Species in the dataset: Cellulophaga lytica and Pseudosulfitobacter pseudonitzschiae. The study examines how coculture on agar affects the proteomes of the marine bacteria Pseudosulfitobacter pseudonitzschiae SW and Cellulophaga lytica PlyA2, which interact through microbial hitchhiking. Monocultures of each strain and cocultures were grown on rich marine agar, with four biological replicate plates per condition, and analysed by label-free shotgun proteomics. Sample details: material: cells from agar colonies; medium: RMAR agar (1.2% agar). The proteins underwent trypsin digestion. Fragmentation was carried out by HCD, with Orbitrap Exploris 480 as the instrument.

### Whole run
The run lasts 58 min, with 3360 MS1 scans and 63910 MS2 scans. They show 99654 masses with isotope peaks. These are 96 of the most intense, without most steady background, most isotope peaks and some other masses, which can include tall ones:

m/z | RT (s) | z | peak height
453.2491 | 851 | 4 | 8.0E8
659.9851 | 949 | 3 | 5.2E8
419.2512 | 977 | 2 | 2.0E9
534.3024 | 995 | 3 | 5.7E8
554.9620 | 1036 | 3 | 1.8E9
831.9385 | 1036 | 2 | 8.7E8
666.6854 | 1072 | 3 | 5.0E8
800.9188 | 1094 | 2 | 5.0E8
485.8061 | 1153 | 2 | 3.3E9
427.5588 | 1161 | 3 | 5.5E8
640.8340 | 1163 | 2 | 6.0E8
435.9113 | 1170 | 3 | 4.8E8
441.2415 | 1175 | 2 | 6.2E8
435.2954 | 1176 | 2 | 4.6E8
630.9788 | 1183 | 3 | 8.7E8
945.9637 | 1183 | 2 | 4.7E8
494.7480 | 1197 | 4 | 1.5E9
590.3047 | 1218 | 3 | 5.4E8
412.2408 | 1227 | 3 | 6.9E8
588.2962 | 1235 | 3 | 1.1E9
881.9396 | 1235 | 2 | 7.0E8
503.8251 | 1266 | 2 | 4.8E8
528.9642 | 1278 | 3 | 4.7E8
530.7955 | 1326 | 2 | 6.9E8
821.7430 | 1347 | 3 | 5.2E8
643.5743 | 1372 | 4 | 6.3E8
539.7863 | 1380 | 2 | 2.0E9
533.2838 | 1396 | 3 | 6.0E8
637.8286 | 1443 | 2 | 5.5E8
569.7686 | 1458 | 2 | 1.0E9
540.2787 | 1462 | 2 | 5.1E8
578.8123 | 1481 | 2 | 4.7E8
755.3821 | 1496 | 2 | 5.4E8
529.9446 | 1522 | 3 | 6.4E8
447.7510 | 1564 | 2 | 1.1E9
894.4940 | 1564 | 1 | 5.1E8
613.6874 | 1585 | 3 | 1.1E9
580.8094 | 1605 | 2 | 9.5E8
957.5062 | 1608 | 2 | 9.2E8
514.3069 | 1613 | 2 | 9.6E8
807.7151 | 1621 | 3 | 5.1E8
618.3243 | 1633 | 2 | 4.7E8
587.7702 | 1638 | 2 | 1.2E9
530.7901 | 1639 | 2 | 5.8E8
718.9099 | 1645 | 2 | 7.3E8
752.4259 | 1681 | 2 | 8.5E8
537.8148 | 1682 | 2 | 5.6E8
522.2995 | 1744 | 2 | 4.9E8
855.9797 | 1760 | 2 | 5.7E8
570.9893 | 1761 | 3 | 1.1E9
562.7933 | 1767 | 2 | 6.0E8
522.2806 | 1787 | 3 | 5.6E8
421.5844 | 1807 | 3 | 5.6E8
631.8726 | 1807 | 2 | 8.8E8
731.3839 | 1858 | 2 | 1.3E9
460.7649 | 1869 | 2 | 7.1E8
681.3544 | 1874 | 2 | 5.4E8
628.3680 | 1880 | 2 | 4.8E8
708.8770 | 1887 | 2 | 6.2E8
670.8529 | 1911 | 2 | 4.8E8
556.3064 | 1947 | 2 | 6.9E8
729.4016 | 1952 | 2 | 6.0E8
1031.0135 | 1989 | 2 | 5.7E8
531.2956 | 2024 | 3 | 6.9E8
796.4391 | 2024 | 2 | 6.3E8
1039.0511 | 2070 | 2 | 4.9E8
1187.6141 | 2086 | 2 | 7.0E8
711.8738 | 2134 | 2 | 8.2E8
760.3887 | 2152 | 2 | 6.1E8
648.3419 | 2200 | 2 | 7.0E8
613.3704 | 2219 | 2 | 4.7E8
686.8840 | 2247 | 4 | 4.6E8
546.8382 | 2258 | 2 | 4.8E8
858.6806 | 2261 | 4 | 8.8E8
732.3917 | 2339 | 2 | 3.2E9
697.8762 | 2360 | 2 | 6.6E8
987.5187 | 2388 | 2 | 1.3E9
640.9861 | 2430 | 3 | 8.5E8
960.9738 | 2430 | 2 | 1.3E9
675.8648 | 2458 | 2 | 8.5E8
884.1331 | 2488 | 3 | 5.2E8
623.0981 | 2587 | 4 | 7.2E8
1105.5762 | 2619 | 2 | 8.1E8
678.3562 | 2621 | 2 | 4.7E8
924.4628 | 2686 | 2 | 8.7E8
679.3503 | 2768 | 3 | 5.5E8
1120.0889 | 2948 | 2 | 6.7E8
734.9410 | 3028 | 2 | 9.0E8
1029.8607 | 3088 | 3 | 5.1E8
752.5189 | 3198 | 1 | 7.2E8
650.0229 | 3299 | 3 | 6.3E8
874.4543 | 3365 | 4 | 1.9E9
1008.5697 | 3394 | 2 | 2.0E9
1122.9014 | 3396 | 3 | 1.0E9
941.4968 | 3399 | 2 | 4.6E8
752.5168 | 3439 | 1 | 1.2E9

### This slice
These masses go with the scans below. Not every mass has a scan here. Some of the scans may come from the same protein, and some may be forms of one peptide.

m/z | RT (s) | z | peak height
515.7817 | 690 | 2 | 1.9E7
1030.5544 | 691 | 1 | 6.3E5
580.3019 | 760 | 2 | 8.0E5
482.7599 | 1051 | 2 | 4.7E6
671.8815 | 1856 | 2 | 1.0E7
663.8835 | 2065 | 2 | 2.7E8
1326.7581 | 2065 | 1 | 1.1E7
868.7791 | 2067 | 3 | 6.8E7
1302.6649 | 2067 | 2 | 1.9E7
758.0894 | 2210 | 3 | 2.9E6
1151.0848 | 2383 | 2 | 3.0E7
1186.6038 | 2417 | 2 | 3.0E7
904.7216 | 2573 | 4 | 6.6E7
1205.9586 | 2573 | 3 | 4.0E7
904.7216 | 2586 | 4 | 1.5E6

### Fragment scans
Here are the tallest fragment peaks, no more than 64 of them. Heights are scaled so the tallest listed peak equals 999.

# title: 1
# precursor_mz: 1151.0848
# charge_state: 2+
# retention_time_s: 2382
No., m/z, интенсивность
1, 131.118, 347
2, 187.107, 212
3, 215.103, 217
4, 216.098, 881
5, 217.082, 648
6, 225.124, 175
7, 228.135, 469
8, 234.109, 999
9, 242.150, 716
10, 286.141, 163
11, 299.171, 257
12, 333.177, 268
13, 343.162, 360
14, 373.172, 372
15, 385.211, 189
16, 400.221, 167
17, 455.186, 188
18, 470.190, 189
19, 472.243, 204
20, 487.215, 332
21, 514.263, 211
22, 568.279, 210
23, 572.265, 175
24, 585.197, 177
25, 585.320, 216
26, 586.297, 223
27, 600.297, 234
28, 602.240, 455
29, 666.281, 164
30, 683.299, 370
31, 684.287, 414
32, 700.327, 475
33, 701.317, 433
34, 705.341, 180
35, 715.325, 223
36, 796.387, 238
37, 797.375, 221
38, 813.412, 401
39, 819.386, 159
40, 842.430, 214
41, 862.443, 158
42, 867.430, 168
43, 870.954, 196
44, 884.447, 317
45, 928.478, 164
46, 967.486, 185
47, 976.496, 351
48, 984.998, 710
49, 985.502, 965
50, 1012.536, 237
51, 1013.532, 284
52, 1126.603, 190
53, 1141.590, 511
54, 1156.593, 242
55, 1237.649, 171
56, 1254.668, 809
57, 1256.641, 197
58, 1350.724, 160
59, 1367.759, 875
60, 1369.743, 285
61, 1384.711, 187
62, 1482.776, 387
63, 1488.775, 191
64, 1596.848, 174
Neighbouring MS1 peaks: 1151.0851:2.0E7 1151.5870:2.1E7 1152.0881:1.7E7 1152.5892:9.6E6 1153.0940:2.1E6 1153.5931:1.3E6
Proposed sequence: LQGTNADIAKELIDNSGLDVQS (prob. 99%)
Matched peaks: internal DV-CO at 187.107, internal DV at 215.103, y2-H2O at 216.098, y2-NH3 at 217.082, b2-NH3 at 225.124, internal VQ at 228.135, y2 at 234.109, b2 at 242.150, internal GLD at 286.141, b3 at 299.171, y3 at 333.177, internal IDN at 343.162, internal SGLD at 373.172, internal GLDV at 385.211, b4 at 400.221, b5 at 514.263, b6-NH3 at 568.279, y6-H2O at 600.297, b7-NH3 at 683.299, b7 at 700.327, y7 at 705.341, b8-NH3 at 796.387, b8 at 813.412, y8 at 819.386, b16++ at 842.430, b17-NH3++ at 862.443, b9-NH3 at 867.430, b17++ at 870.954, b9 at 884.447, b19-NH3++ at 976.496, b19++ at 984.998, b19++ iso1 at 985.502, b10 at 1012.536, b10 iso1 at 1013.532, b11 at 1141.590, b12-NH3 at 1237.649, b12 at 1254.668, b13-NH3 at 1350.724, b13 at 1367.759, b14 at 1482.776, y14 at 1488.775, b15 at 1596.848

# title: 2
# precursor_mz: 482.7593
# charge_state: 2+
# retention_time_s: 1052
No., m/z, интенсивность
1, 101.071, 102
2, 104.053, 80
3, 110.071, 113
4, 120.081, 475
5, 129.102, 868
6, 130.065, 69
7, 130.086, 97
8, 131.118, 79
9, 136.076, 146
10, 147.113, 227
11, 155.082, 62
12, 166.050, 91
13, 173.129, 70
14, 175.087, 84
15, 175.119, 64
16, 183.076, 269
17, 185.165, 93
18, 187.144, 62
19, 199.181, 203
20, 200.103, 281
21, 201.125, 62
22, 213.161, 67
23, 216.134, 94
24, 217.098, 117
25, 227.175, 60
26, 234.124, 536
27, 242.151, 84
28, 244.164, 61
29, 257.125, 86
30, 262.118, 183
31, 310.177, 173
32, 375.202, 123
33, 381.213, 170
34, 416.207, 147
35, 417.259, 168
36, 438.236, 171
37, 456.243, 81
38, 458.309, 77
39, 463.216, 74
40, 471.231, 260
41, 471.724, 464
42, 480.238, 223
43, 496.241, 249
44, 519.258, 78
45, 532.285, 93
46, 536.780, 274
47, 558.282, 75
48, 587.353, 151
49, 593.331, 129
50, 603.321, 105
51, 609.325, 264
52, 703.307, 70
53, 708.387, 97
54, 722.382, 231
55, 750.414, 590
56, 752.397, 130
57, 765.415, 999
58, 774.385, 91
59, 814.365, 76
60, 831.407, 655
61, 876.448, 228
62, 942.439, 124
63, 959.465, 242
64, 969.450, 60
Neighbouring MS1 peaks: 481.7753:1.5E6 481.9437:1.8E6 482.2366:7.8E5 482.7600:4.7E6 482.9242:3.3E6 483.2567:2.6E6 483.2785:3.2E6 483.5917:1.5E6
Proposed sequence: AQGVIDAYK (prob. 99%)
Matched peaks: imm. Q at 101.071, y1-H2O at 129.102, y1-NH3 at 130.086, imm. Y at 136.076, y1 at 147.113, b2-NH3 at 183.076, b2 at 200.103, b3 at 257.125, y2 at 310.177, y3 at 381.213, y8-H2O++ at 438.236, internal IDAY at 463.216, y4 at 496.241, y5 at 609.325, y6 at 708.387, y7 at 765.415, y8-NH3 at 876.448

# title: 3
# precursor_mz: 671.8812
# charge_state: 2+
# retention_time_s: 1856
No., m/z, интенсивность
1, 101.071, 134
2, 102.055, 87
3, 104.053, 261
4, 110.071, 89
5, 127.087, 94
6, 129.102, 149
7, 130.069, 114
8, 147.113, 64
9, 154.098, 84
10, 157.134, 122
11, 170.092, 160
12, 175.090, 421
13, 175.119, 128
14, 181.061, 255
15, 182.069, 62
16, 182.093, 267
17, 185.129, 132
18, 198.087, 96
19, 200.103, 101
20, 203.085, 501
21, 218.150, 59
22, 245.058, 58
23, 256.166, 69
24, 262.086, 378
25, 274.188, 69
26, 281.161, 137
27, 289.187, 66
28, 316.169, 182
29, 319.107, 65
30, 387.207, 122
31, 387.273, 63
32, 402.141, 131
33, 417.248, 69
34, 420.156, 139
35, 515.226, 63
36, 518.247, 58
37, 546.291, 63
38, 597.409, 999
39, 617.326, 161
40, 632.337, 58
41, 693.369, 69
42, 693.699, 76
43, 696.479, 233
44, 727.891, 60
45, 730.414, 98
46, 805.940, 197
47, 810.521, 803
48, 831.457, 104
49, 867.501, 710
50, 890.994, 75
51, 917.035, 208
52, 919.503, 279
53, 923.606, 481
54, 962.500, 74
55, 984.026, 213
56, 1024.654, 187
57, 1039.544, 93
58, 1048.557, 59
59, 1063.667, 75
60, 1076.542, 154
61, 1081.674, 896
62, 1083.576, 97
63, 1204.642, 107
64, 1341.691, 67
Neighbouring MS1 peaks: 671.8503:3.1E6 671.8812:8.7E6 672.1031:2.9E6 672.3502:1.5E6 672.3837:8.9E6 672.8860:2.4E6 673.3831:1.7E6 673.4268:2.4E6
Proposed sequence: NM[+15.9949]GTINVPIIVR (prob. 99%)
Matched peaks: imm. M at 104.053, y1 at 175.119, b2-CH4SO at 198.087, b2-NH3 at 245.058, b2 at 262.086, y2 at 274.188, b3 at 319.107, y3 at 387.273, b4-H2O at 402.141, b4 at 420.156, b5-H2O at 515.226, y5 at 597.409, y6 at 696.479, y7 at 810.521, y8 at 923.606, y9 at 1024.654, y10-H2O at 1063.667, y10 at 1081.674
Probable co-eluting peptide: MAIAMAQEGGIGVLHKNMTIAEQAAK (4+, m/z 671.60): y1 at 147.113, b2 at 203.085, y2 at 218.150, y3 at 289.187, b3 at 316.169, b4 at 387.207, y4 at 417.248, b5 at 518.247, y5 at 546.291, y6 at 617.326, y7 at 730.414, y8 at 831.457, y9 at 962.500, y10 at 1076.542, y11 at 1204.642, y12 at 1341.691

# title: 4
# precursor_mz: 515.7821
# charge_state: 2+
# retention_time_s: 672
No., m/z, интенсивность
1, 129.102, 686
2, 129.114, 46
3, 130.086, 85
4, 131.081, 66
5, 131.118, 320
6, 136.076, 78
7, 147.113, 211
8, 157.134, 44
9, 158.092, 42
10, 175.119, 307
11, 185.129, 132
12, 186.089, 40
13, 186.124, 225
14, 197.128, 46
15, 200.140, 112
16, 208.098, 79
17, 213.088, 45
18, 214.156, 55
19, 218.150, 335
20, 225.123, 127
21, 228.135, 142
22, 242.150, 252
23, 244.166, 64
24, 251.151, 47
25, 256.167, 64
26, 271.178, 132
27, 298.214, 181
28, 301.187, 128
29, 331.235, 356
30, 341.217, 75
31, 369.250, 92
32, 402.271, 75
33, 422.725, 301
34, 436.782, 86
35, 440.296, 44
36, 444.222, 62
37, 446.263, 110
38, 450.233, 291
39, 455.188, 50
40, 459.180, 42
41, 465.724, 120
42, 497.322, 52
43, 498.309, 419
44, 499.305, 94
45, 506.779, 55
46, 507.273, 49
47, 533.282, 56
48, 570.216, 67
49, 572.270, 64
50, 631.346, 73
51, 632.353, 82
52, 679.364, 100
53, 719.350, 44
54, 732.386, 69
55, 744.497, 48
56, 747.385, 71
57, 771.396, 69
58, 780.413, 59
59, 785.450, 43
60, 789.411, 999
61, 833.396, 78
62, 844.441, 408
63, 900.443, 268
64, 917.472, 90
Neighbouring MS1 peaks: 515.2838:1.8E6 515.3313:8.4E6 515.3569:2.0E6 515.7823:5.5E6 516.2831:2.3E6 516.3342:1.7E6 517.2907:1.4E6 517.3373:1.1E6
Proposed sequence: LQGTNADIAK (prob. 99%)
Matched peaks: y1-H2O at 129.102, y1-NH3 at 130.086, y1 at 147.113, y2-H2O at 200.140, a2 at 214.156, y2 at 218.150, b2-NH3 at 225.123, b2 at 242.150, a3 at 271.178, y3 at 331.235, y4 at 446.263, y9-H2O++ at 450.233, prec-H2O++ at 506.779, prec-NH3++ at 507.273, y6 at 631.346, y7 at 732.386, y8-H2O at 771.396, y8 at 789.411, y9-NH3 at 900.443, y9 at 917.472

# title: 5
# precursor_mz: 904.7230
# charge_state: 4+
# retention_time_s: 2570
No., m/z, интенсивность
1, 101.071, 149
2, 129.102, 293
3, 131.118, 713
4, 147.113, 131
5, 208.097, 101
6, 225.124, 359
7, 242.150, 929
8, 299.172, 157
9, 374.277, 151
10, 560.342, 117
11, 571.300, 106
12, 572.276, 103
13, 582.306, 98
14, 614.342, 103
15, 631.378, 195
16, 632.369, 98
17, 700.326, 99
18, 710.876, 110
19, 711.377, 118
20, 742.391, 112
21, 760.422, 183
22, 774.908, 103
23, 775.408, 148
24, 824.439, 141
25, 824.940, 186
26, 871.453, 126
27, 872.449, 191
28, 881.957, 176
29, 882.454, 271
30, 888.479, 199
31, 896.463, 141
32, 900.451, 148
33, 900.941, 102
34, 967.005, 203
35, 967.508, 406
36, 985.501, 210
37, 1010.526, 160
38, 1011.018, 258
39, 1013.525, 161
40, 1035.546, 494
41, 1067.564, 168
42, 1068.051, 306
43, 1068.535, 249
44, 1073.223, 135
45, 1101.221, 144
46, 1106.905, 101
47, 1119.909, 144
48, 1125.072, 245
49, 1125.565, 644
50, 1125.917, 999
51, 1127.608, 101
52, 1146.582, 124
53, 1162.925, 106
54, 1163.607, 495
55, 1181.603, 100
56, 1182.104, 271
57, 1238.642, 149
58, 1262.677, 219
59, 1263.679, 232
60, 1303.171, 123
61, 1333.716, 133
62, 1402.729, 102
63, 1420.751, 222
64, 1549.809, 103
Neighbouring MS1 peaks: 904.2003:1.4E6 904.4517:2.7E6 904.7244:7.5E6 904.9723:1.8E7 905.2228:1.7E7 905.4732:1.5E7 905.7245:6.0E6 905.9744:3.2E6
Relative to scan 1, this peptide measures about 1314.71 Da heavier. The peaks in common include scan 1's b2, b3 and b7.
Proposed sequence: LQGTNADIAKELIDNSGLDVQSAVQFQEAADKVK (prob. 99%)
Matched peaks: imm. Q at 101.071, y1-H2O at 129.102, y1 at 147.113, b2-NH3 at 225.124, b2 at 242.150, b3 at 299.172, y3 at 374.277, y5 at 560.342, b11++ at 571.300, y10++ at 582.306, y6 at 631.378, b7 at 700.326, y13++ at 710.876, y13++ iso1 at 711.377, y7 at 760.422, y14++ at 774.908, y14++ iso1 at 775.408, y15++ at 824.439, y15++ iso1 at 824.940, y8-NH3 at 871.453, y16++ at 881.957, y16++ iso1 at 882.454, y8 at 888.479, y18++ at 967.005, y18++ iso1 at 967.508, y19++ at 1010.526, y9 at 1035.546, y32+++ at 1125.565, y10-NH3 at 1146.582, y10 at 1163.607, y22++ at 1181.603, y22++ iso1 at 1182.104, y11 at 1262.677, y11 iso1 at 1263.679, y12 at 1333.716, y13-H2O at 1402.729, y13 at 1420.751

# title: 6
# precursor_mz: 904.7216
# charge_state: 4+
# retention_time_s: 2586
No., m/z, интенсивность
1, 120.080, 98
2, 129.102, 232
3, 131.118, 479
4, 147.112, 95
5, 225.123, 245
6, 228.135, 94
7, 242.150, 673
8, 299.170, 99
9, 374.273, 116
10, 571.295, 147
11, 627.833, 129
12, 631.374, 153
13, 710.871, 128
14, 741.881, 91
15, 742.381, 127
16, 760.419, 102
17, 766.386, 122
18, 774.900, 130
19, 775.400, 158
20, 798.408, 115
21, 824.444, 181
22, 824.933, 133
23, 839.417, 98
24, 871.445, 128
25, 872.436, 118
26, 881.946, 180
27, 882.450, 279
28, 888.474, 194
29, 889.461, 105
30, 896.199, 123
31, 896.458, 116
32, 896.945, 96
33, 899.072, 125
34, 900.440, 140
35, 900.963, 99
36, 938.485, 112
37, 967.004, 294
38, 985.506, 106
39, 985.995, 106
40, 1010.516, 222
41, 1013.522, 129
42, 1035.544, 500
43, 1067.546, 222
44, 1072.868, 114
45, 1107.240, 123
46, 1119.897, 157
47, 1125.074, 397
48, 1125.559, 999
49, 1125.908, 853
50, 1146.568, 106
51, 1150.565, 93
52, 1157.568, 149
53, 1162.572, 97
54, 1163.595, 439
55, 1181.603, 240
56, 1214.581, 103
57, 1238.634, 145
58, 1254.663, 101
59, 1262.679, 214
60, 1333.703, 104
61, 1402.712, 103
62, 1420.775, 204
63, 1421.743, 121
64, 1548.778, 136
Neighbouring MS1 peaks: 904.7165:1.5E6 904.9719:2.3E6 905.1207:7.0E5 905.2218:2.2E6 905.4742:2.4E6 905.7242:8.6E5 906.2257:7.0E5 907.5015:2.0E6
Same precursor as scan 5 and at about the same time. The peaks in common include that scan's y13++, y14++, y15++, y16++, y18++, y19++, y22++ and y32+++.
Proposed sequence: LQGTNADIAKELIDNSGLDVQSAVQFQEAADKVK (prob. 99%)
Matched peaks: imm. F at 120.080, y1-H2O at 129.102, y1 at 147.112, b2-NH3 at 225.123, internal VQ at 228.135, b2 at 242.150, b3 at 299.170, y3 at 374.273, b11++ at 571.295, b12++ at 627.833, y6 at 631.374, y13++ at 710.871, b14++ at 741.881, b14++ iso1 at 742.381, y7 at 760.419, y14-NH3++ at 766.386, y14++ at 774.900, y14++ iso1 at 775.400, y15++ at 824.444, y8-NH3 at 871.445, y16++ at 881.946, y16++ iso1 at 882.450, y8 at 888.474, y17++ at 938.485, y18++ at 967.004, y19++ at 1010.516, y9 at 1035.544, y20++ at 1067.546, y30+++ at 1072.868, y32+++ at 1125.559, y10-NH3 at 1146.568, y10 at 1163.595, y22++ at 1181.603, b12 at 1254.663, y11 at 1262.679, y12 at 1333.703, y13-H2O at 1402.712, y14 at 1548.778

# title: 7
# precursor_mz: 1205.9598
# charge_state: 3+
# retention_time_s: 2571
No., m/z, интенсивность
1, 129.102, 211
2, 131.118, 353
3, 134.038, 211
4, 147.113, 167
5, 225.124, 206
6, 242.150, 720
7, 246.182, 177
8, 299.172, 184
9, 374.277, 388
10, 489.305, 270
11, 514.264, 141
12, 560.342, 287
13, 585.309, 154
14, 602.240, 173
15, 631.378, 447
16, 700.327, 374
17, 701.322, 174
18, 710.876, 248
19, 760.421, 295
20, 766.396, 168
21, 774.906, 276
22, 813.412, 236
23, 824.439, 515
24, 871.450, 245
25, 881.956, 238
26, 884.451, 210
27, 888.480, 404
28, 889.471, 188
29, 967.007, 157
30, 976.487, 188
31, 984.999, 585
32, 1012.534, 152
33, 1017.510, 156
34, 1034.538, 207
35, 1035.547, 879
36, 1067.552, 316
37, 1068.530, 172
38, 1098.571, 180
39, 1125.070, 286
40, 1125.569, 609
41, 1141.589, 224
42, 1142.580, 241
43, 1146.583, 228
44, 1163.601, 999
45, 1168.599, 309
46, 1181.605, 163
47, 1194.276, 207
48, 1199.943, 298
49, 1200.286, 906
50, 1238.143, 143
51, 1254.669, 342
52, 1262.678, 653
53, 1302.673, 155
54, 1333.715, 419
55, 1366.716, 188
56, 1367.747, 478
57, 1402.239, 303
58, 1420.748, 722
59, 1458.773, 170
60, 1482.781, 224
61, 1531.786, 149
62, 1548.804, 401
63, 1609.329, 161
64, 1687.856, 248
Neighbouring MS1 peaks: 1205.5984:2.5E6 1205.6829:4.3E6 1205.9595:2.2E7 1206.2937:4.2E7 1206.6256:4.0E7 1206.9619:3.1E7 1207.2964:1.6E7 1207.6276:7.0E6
The same neutral mass as scan 6, at another charge and at about the same time. The peaks in common include that scan's y14, y14++, y15++, y16++, y18++, y20++, y22++ and y32+++.
Proposed sequence: LQGTNADIAKELIDNSGLDVQSAVQFQEAADKVK (prob. 99%)
Matched peaks: y1-H2O at 129.102, y1 at 147.113, b2-NH3 at 225.124, b2 at 242.150, y2 at 246.182, b3 at 299.172, y3 at 374.277, y4 at 489.305, b5 at 514.264, y5 at 560.342, y6 at 631.378, b7 at 700.327, y13++ at 710.876, y7 at 760.421, y14-NH3++ at 766.396, y14++ at 774.906, b8 at 813.412, y15++ at 824.439, y8-NH3 at 871.450, y16++ at 881.956, b9 at 884.451, y8 at 888.480, y18++ at 967.007, b19-NH3++ at 976.487, b19++ at 984.999, b20++ at 1034.538, y9 at 1035.547, y20++ at 1067.552, b21++ at 1098.571, y32+++ at 1125.569, b11 at 1141.589, y10-NH3 at 1146.583, y10 at 1163.601, b23-H2O++ at 1168.599, y22++ at 1181.605, prec-H2O+++ at 1199.943, prec-NH3+++ at 1200.286, y23++ at 1238.143, b12 at 1254.669, y11 at 1262.678, y24++ at 1302.673, y12 at 1333.715, y25++ at 1366.716, b13 at 1367.747, y26++ at 1402.239, y13 at 1420.748, y27++ at 1458.773, b14 at 1482.781, y14-NH3 at 1531.786, y14 at 1548.804, y32++ at 1687.856

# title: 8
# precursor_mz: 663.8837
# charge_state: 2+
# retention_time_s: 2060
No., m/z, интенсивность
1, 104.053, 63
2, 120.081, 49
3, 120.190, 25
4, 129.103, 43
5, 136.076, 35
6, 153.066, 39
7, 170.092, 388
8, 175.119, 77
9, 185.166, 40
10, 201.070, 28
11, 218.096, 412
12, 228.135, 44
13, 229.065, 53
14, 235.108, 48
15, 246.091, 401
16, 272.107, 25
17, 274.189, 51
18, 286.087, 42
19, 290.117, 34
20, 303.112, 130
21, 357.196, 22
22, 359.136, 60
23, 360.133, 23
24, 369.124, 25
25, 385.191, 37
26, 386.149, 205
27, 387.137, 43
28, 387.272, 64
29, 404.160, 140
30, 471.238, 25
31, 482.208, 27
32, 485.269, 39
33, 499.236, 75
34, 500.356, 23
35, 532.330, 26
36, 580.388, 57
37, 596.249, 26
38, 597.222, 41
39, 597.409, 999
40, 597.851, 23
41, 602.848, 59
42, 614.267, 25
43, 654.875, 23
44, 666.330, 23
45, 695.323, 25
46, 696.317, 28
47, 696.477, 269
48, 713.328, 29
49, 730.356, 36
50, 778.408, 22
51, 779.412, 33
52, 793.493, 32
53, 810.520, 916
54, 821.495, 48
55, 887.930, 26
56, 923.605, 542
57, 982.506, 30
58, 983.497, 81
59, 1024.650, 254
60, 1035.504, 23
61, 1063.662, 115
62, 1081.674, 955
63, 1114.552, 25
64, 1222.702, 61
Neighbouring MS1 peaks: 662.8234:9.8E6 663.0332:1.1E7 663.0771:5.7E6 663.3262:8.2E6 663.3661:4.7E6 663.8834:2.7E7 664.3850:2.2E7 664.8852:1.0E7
Compared with scan 3, this peptide measures about 16.00 Da lighter. Recurring here: that scan's y2, y3, y5, y6, y7, y8, y9 and y10. Moved by the same mass: scan 3's b2 to 246.091, b3 to 303.112, b4 to 404.160.
Proposed sequence: NMGTINVPIIVR (prob. 99%)
Matched peaks: imm. M at 104.053, y1 at 175.119, a2 at 218.096, internal IN at 228.135, b2-NH3 at 229.065, b2 at 246.091, internal MGT-H2O at 272.107, y2 at 274.189, b3-NH3 at 286.087, internal MGT at 290.117, b3 at 303.112, b4-H2O at 386.149, b4-NH3 at 387.137, y3 at 387.272, b4 at 404.160, b5-H2O at 499.236, y4 at 500.356, y10-H2O++ at 532.330, y5-NH3 at 580.388, y5 at 597.409, y11-H2O++ at 597.851, b6-NH3 at 614.267, prec-H2O++ at 654.875, y6 at 696.477, b7-NH3 at 713.328, b7 at 730.356, y7-NH3 at 793.493, y7 at 810.520, y8 at 923.605, y9 at 1024.650, y10-H2O at 1063.662, y10 at 1081.674

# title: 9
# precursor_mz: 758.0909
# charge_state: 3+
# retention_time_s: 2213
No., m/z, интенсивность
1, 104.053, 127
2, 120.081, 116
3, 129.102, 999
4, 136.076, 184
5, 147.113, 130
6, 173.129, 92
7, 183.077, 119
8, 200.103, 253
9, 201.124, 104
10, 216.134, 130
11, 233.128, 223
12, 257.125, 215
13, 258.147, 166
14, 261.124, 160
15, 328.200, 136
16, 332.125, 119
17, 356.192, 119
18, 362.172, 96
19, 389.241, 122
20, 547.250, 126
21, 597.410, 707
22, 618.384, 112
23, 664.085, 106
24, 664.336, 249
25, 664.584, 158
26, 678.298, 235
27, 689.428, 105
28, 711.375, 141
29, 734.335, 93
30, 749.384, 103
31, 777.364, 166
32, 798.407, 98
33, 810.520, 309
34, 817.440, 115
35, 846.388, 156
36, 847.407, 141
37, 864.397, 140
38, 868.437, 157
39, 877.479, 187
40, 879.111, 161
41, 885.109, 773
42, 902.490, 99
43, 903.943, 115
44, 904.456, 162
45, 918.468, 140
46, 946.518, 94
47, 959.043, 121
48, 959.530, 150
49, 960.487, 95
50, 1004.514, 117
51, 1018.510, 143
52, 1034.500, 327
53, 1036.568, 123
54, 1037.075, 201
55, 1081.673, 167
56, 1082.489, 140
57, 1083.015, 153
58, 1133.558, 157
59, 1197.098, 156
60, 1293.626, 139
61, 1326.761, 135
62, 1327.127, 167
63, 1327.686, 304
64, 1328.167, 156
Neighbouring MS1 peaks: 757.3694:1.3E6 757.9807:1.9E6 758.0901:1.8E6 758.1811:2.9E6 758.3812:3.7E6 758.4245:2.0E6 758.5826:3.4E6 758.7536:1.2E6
Compared with scan 8, the neutral mass is about 945.50 Da heavier. The peaks in common include scan 8's y5, y7 and y10.
Proposed sequence: AQGVIDAYKNMGTINVPIIVR (prob. 90%)
Matched peaks: imm. M at 104.053, imm. Y at 136.076, b2-NH3 at 183.077, b2 at 200.103, b3 at 257.125, a4 at 328.200, b4 at 356.192, y5 at 597.410, y7 at 810.520, y16++ at 902.490, y17++ at 959.043, y19++ at 1037.075, y10 at 1081.673, y12 at 1326.761

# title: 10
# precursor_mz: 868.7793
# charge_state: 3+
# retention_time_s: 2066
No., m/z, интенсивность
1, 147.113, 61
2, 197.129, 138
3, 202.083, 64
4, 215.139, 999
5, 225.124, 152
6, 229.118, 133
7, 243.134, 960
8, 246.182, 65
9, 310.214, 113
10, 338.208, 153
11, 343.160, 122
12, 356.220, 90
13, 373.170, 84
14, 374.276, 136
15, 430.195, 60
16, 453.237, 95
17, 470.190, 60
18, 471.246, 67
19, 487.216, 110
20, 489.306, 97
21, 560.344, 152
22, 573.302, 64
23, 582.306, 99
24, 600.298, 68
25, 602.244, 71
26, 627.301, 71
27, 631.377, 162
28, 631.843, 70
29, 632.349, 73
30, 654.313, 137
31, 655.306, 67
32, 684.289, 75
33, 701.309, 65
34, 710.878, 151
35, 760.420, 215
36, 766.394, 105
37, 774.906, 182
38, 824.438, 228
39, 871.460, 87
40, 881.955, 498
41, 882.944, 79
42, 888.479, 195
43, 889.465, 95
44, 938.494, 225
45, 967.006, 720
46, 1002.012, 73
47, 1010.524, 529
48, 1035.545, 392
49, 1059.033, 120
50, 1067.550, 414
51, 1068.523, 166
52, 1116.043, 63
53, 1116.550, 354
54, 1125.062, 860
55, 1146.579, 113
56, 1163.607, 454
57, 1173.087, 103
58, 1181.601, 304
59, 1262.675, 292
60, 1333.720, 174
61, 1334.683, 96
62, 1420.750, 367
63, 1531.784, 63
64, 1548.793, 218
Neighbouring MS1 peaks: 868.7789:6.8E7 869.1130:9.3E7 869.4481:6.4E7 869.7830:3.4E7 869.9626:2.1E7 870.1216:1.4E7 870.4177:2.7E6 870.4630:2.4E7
Compared with scan 6, this peptide measures about 1011.54 Da lighter. The peaks in common include that scan's y14++, y15++, y16++, y17++, y18++, y19++, y20++ and y22++.
Proposed sequence: ELIDNSGLDVQSAVQFQEAADKVK (prob. 99%)
Matched peaks: y1 at 147.113, internal NS at 202.083, a2 at 215.139, b2-H2O at 225.124, internal ID at 229.118, b2 at 243.134, y2 at 246.182, b3-H2O at 338.208, internal IDN at 343.160, b3 at 356.220, internal SGLD at 373.170, y3 at 374.276, internal IDNS at 430.195, b4-H2O at 453.237, b4 at 471.246, y4 at 489.306, y5 at 560.344, y10-H2O++ at 573.302, y10++ at 582.306, y6 at 631.377, y11++ at 631.843, y11++ iso1 at 632.349, b6-H2O at 654.313, y13++ at 710.878, y7 at 760.420, y14-NH3++ at 766.394, y14++ at 774.906, y15++ at 824.438, y8-NH3 at 871.460, y16++ at 881.955, y8 at 888.479, y17++ at 938.494, y18++ at 967.006, y19-NH3++ at 1002.012, y19++ at 1010.524, y9 at 1035.545, y20-NH3++ at 1059.033, y20++ at 1067.550, y21-H2O++ at 1116.043, y21-NH3++ at 1116.550, y21++ at 1125.062, y10-NH3 at 1146.579, y10 at 1163.607, y22-NH3++ at 1173.087, y22++ at 1181.601, y11 at 1262.675, y12 at 1333.720, y13 at 1420.750, y14-NH3 at 1531.784, y14 at 1548.793

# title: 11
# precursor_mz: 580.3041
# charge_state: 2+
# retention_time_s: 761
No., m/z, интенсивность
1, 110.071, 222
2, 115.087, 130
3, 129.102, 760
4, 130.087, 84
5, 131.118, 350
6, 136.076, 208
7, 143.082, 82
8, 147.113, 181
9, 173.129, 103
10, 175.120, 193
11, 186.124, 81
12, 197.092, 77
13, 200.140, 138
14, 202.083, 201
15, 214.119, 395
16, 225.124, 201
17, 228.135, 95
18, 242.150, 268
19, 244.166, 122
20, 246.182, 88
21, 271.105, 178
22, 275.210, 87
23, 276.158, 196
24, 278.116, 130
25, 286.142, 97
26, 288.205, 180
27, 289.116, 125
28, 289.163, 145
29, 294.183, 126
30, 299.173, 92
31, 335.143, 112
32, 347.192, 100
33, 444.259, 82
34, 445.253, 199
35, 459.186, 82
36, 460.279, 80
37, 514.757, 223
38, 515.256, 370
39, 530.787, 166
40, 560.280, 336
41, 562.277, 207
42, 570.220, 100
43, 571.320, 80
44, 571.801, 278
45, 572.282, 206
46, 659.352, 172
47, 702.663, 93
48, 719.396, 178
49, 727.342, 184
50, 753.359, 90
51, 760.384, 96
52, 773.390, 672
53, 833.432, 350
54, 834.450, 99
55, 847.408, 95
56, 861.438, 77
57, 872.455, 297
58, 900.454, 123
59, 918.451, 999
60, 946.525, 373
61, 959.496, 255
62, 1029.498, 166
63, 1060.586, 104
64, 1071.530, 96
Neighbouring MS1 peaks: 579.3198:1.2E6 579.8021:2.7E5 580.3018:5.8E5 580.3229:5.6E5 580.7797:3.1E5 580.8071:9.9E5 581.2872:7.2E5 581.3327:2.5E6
Against scan 4, this peptide measures about 129.04 Da heavier. The peaks in common include that scan's b2. Moved by the same mass: that scan's y1 to 276.158 (y2 here), y2 to 347.192 (y3 here), y3 to 460.279 (y4 here), y6 to 760.384 (y7 here), y7 to 861.438 (y8 here).
Proposed sequence: LQGTNADIAKE (prob. 99%)
Matched peaks: b2-NH3 at 225.124, b2 at 242.150, y2 at 276.158, b3 at 299.173, y3 at 347.192, y4 at 460.279, y10-H2O++ at 514.757, y10-NH3++ at 515.256, y7 at 760.384, y8 at 861.438, y9-H2O at 900.454, y9 at 918.451, y10-NH3 at 1029.498

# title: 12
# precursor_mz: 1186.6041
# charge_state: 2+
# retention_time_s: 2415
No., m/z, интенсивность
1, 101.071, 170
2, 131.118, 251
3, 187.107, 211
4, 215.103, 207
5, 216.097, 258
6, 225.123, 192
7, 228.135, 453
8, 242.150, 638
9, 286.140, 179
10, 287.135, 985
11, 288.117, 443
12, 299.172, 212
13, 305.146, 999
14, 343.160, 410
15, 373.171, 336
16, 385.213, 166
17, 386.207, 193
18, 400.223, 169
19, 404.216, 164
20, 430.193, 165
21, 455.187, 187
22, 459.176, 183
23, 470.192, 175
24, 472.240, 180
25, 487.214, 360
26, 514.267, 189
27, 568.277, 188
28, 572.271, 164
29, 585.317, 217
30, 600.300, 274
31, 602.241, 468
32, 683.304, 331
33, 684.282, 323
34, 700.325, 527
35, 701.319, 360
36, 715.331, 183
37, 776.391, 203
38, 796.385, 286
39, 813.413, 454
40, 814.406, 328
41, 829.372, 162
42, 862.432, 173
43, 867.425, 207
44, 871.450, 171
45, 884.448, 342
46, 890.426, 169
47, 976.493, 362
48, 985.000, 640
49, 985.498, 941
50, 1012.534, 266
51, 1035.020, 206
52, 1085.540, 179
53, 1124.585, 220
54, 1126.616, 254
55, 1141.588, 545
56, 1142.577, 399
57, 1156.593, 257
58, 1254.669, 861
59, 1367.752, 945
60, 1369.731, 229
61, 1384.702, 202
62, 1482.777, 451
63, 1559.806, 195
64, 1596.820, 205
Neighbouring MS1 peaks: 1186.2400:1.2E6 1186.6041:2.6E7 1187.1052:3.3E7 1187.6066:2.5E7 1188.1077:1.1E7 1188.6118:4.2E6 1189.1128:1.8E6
Relative to scan 1, this peptide measures about 71.04 Da heavier. Recurring here: that scan's b9, b10, b11, b12, b13, b14, b15 and b19++. Moved by the same mass: scan 1's y2 to 305.146 (y3 here), y3 to 404.216 (y4 here), y7 to 776.391 (y8 here), y8 to 890.426 (y9 here), y14 to 1559.806 (y15 here).
Proposed sequence: LQGTNADIAKELIDNSGLDVQSA (prob. 99%)
Matched peaks: imm. Q at 101.071, internal DV-CO at 187.107, internal DV at 215.103, internal TN at 216.097, b2-NH3 at 225.123, internal VQ at 228.135, b2 at 242.150, internal GLD at 286.140, y3-H2O at 287.135, y3-NH3 at 288.117, b3 at 299.172, y3 at 305.146, internal IDN at 343.160, internal SGLD at 373.171, y4-H2O at 386.207, b4 at 400.223, y4 at 404.216, internal IDNS at 430.193, b5 at 514.267, b6-NH3 at 568.277, b7-NH3 at 683.304, b7 at 700.325, y8 at 776.391, b8-NH3 at 796.385, b8 at 813.413, b17-NH3++ at 862.432, b9-NH3 at 867.425, b9 at 884.448, y9 at 890.426, b19-NH3++ at 976.493, b19++ at 985.000, b19++ iso1 at 985.498, b10 at 1012.534, b11 at 1141.588, b12 at 1254.669, b13 at 1367.752, b14 at 1482.777, y15 at 1559.806, b15 at 1596.820

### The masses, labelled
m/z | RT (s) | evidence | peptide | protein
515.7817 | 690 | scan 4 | LQGTNADIAK | sucC
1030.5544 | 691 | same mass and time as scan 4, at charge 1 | LQGTNADIAK | sucC
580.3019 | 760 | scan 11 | LQGTNADIAKE | sucC
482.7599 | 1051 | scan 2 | AQGVIDAYK | sucC
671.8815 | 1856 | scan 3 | NM[+15.9949]GTINVPIIVR | sucC
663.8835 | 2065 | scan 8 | NMGTINVPIIVR | sucC
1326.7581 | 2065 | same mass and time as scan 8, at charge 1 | NMGTINVPIIVR | sucC
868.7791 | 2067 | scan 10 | ELIDNSGLDVQSAVQFQEAADKVK | sucC
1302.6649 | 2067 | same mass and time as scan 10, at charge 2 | ELIDNSGLDVQSAVQFQEAADKVK | sucC
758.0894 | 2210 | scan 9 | AQGVIDAYKNMGTINVPIIVR | sucC
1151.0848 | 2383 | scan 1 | LQGTNADIAKELIDNSGLDVQS | sucC
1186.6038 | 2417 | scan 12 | LQGTNADIAKELIDNSGLDVQSA | sucC
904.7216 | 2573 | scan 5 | LQGTNADIAKELIDNSGLDVQSAVQFQEAADKVK | sucC
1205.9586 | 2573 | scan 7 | LQGTNADIAKELIDNSGLDVQSAVQFQEAADKVK | sucC
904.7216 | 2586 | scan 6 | LQGTNADIAKELIDNSGLDVQSAVQFQEAADKVK | sucC

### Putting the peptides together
- Scans 1, 2, 3, 4, 5, 6, 7, 8, 9, 10, 11 and 12: 9 peptides of Succinate--CoA ligase [ADP-forming] subunit beta (sucC, F0RFX9). These scans cover residues 338-392 of its 396 residues.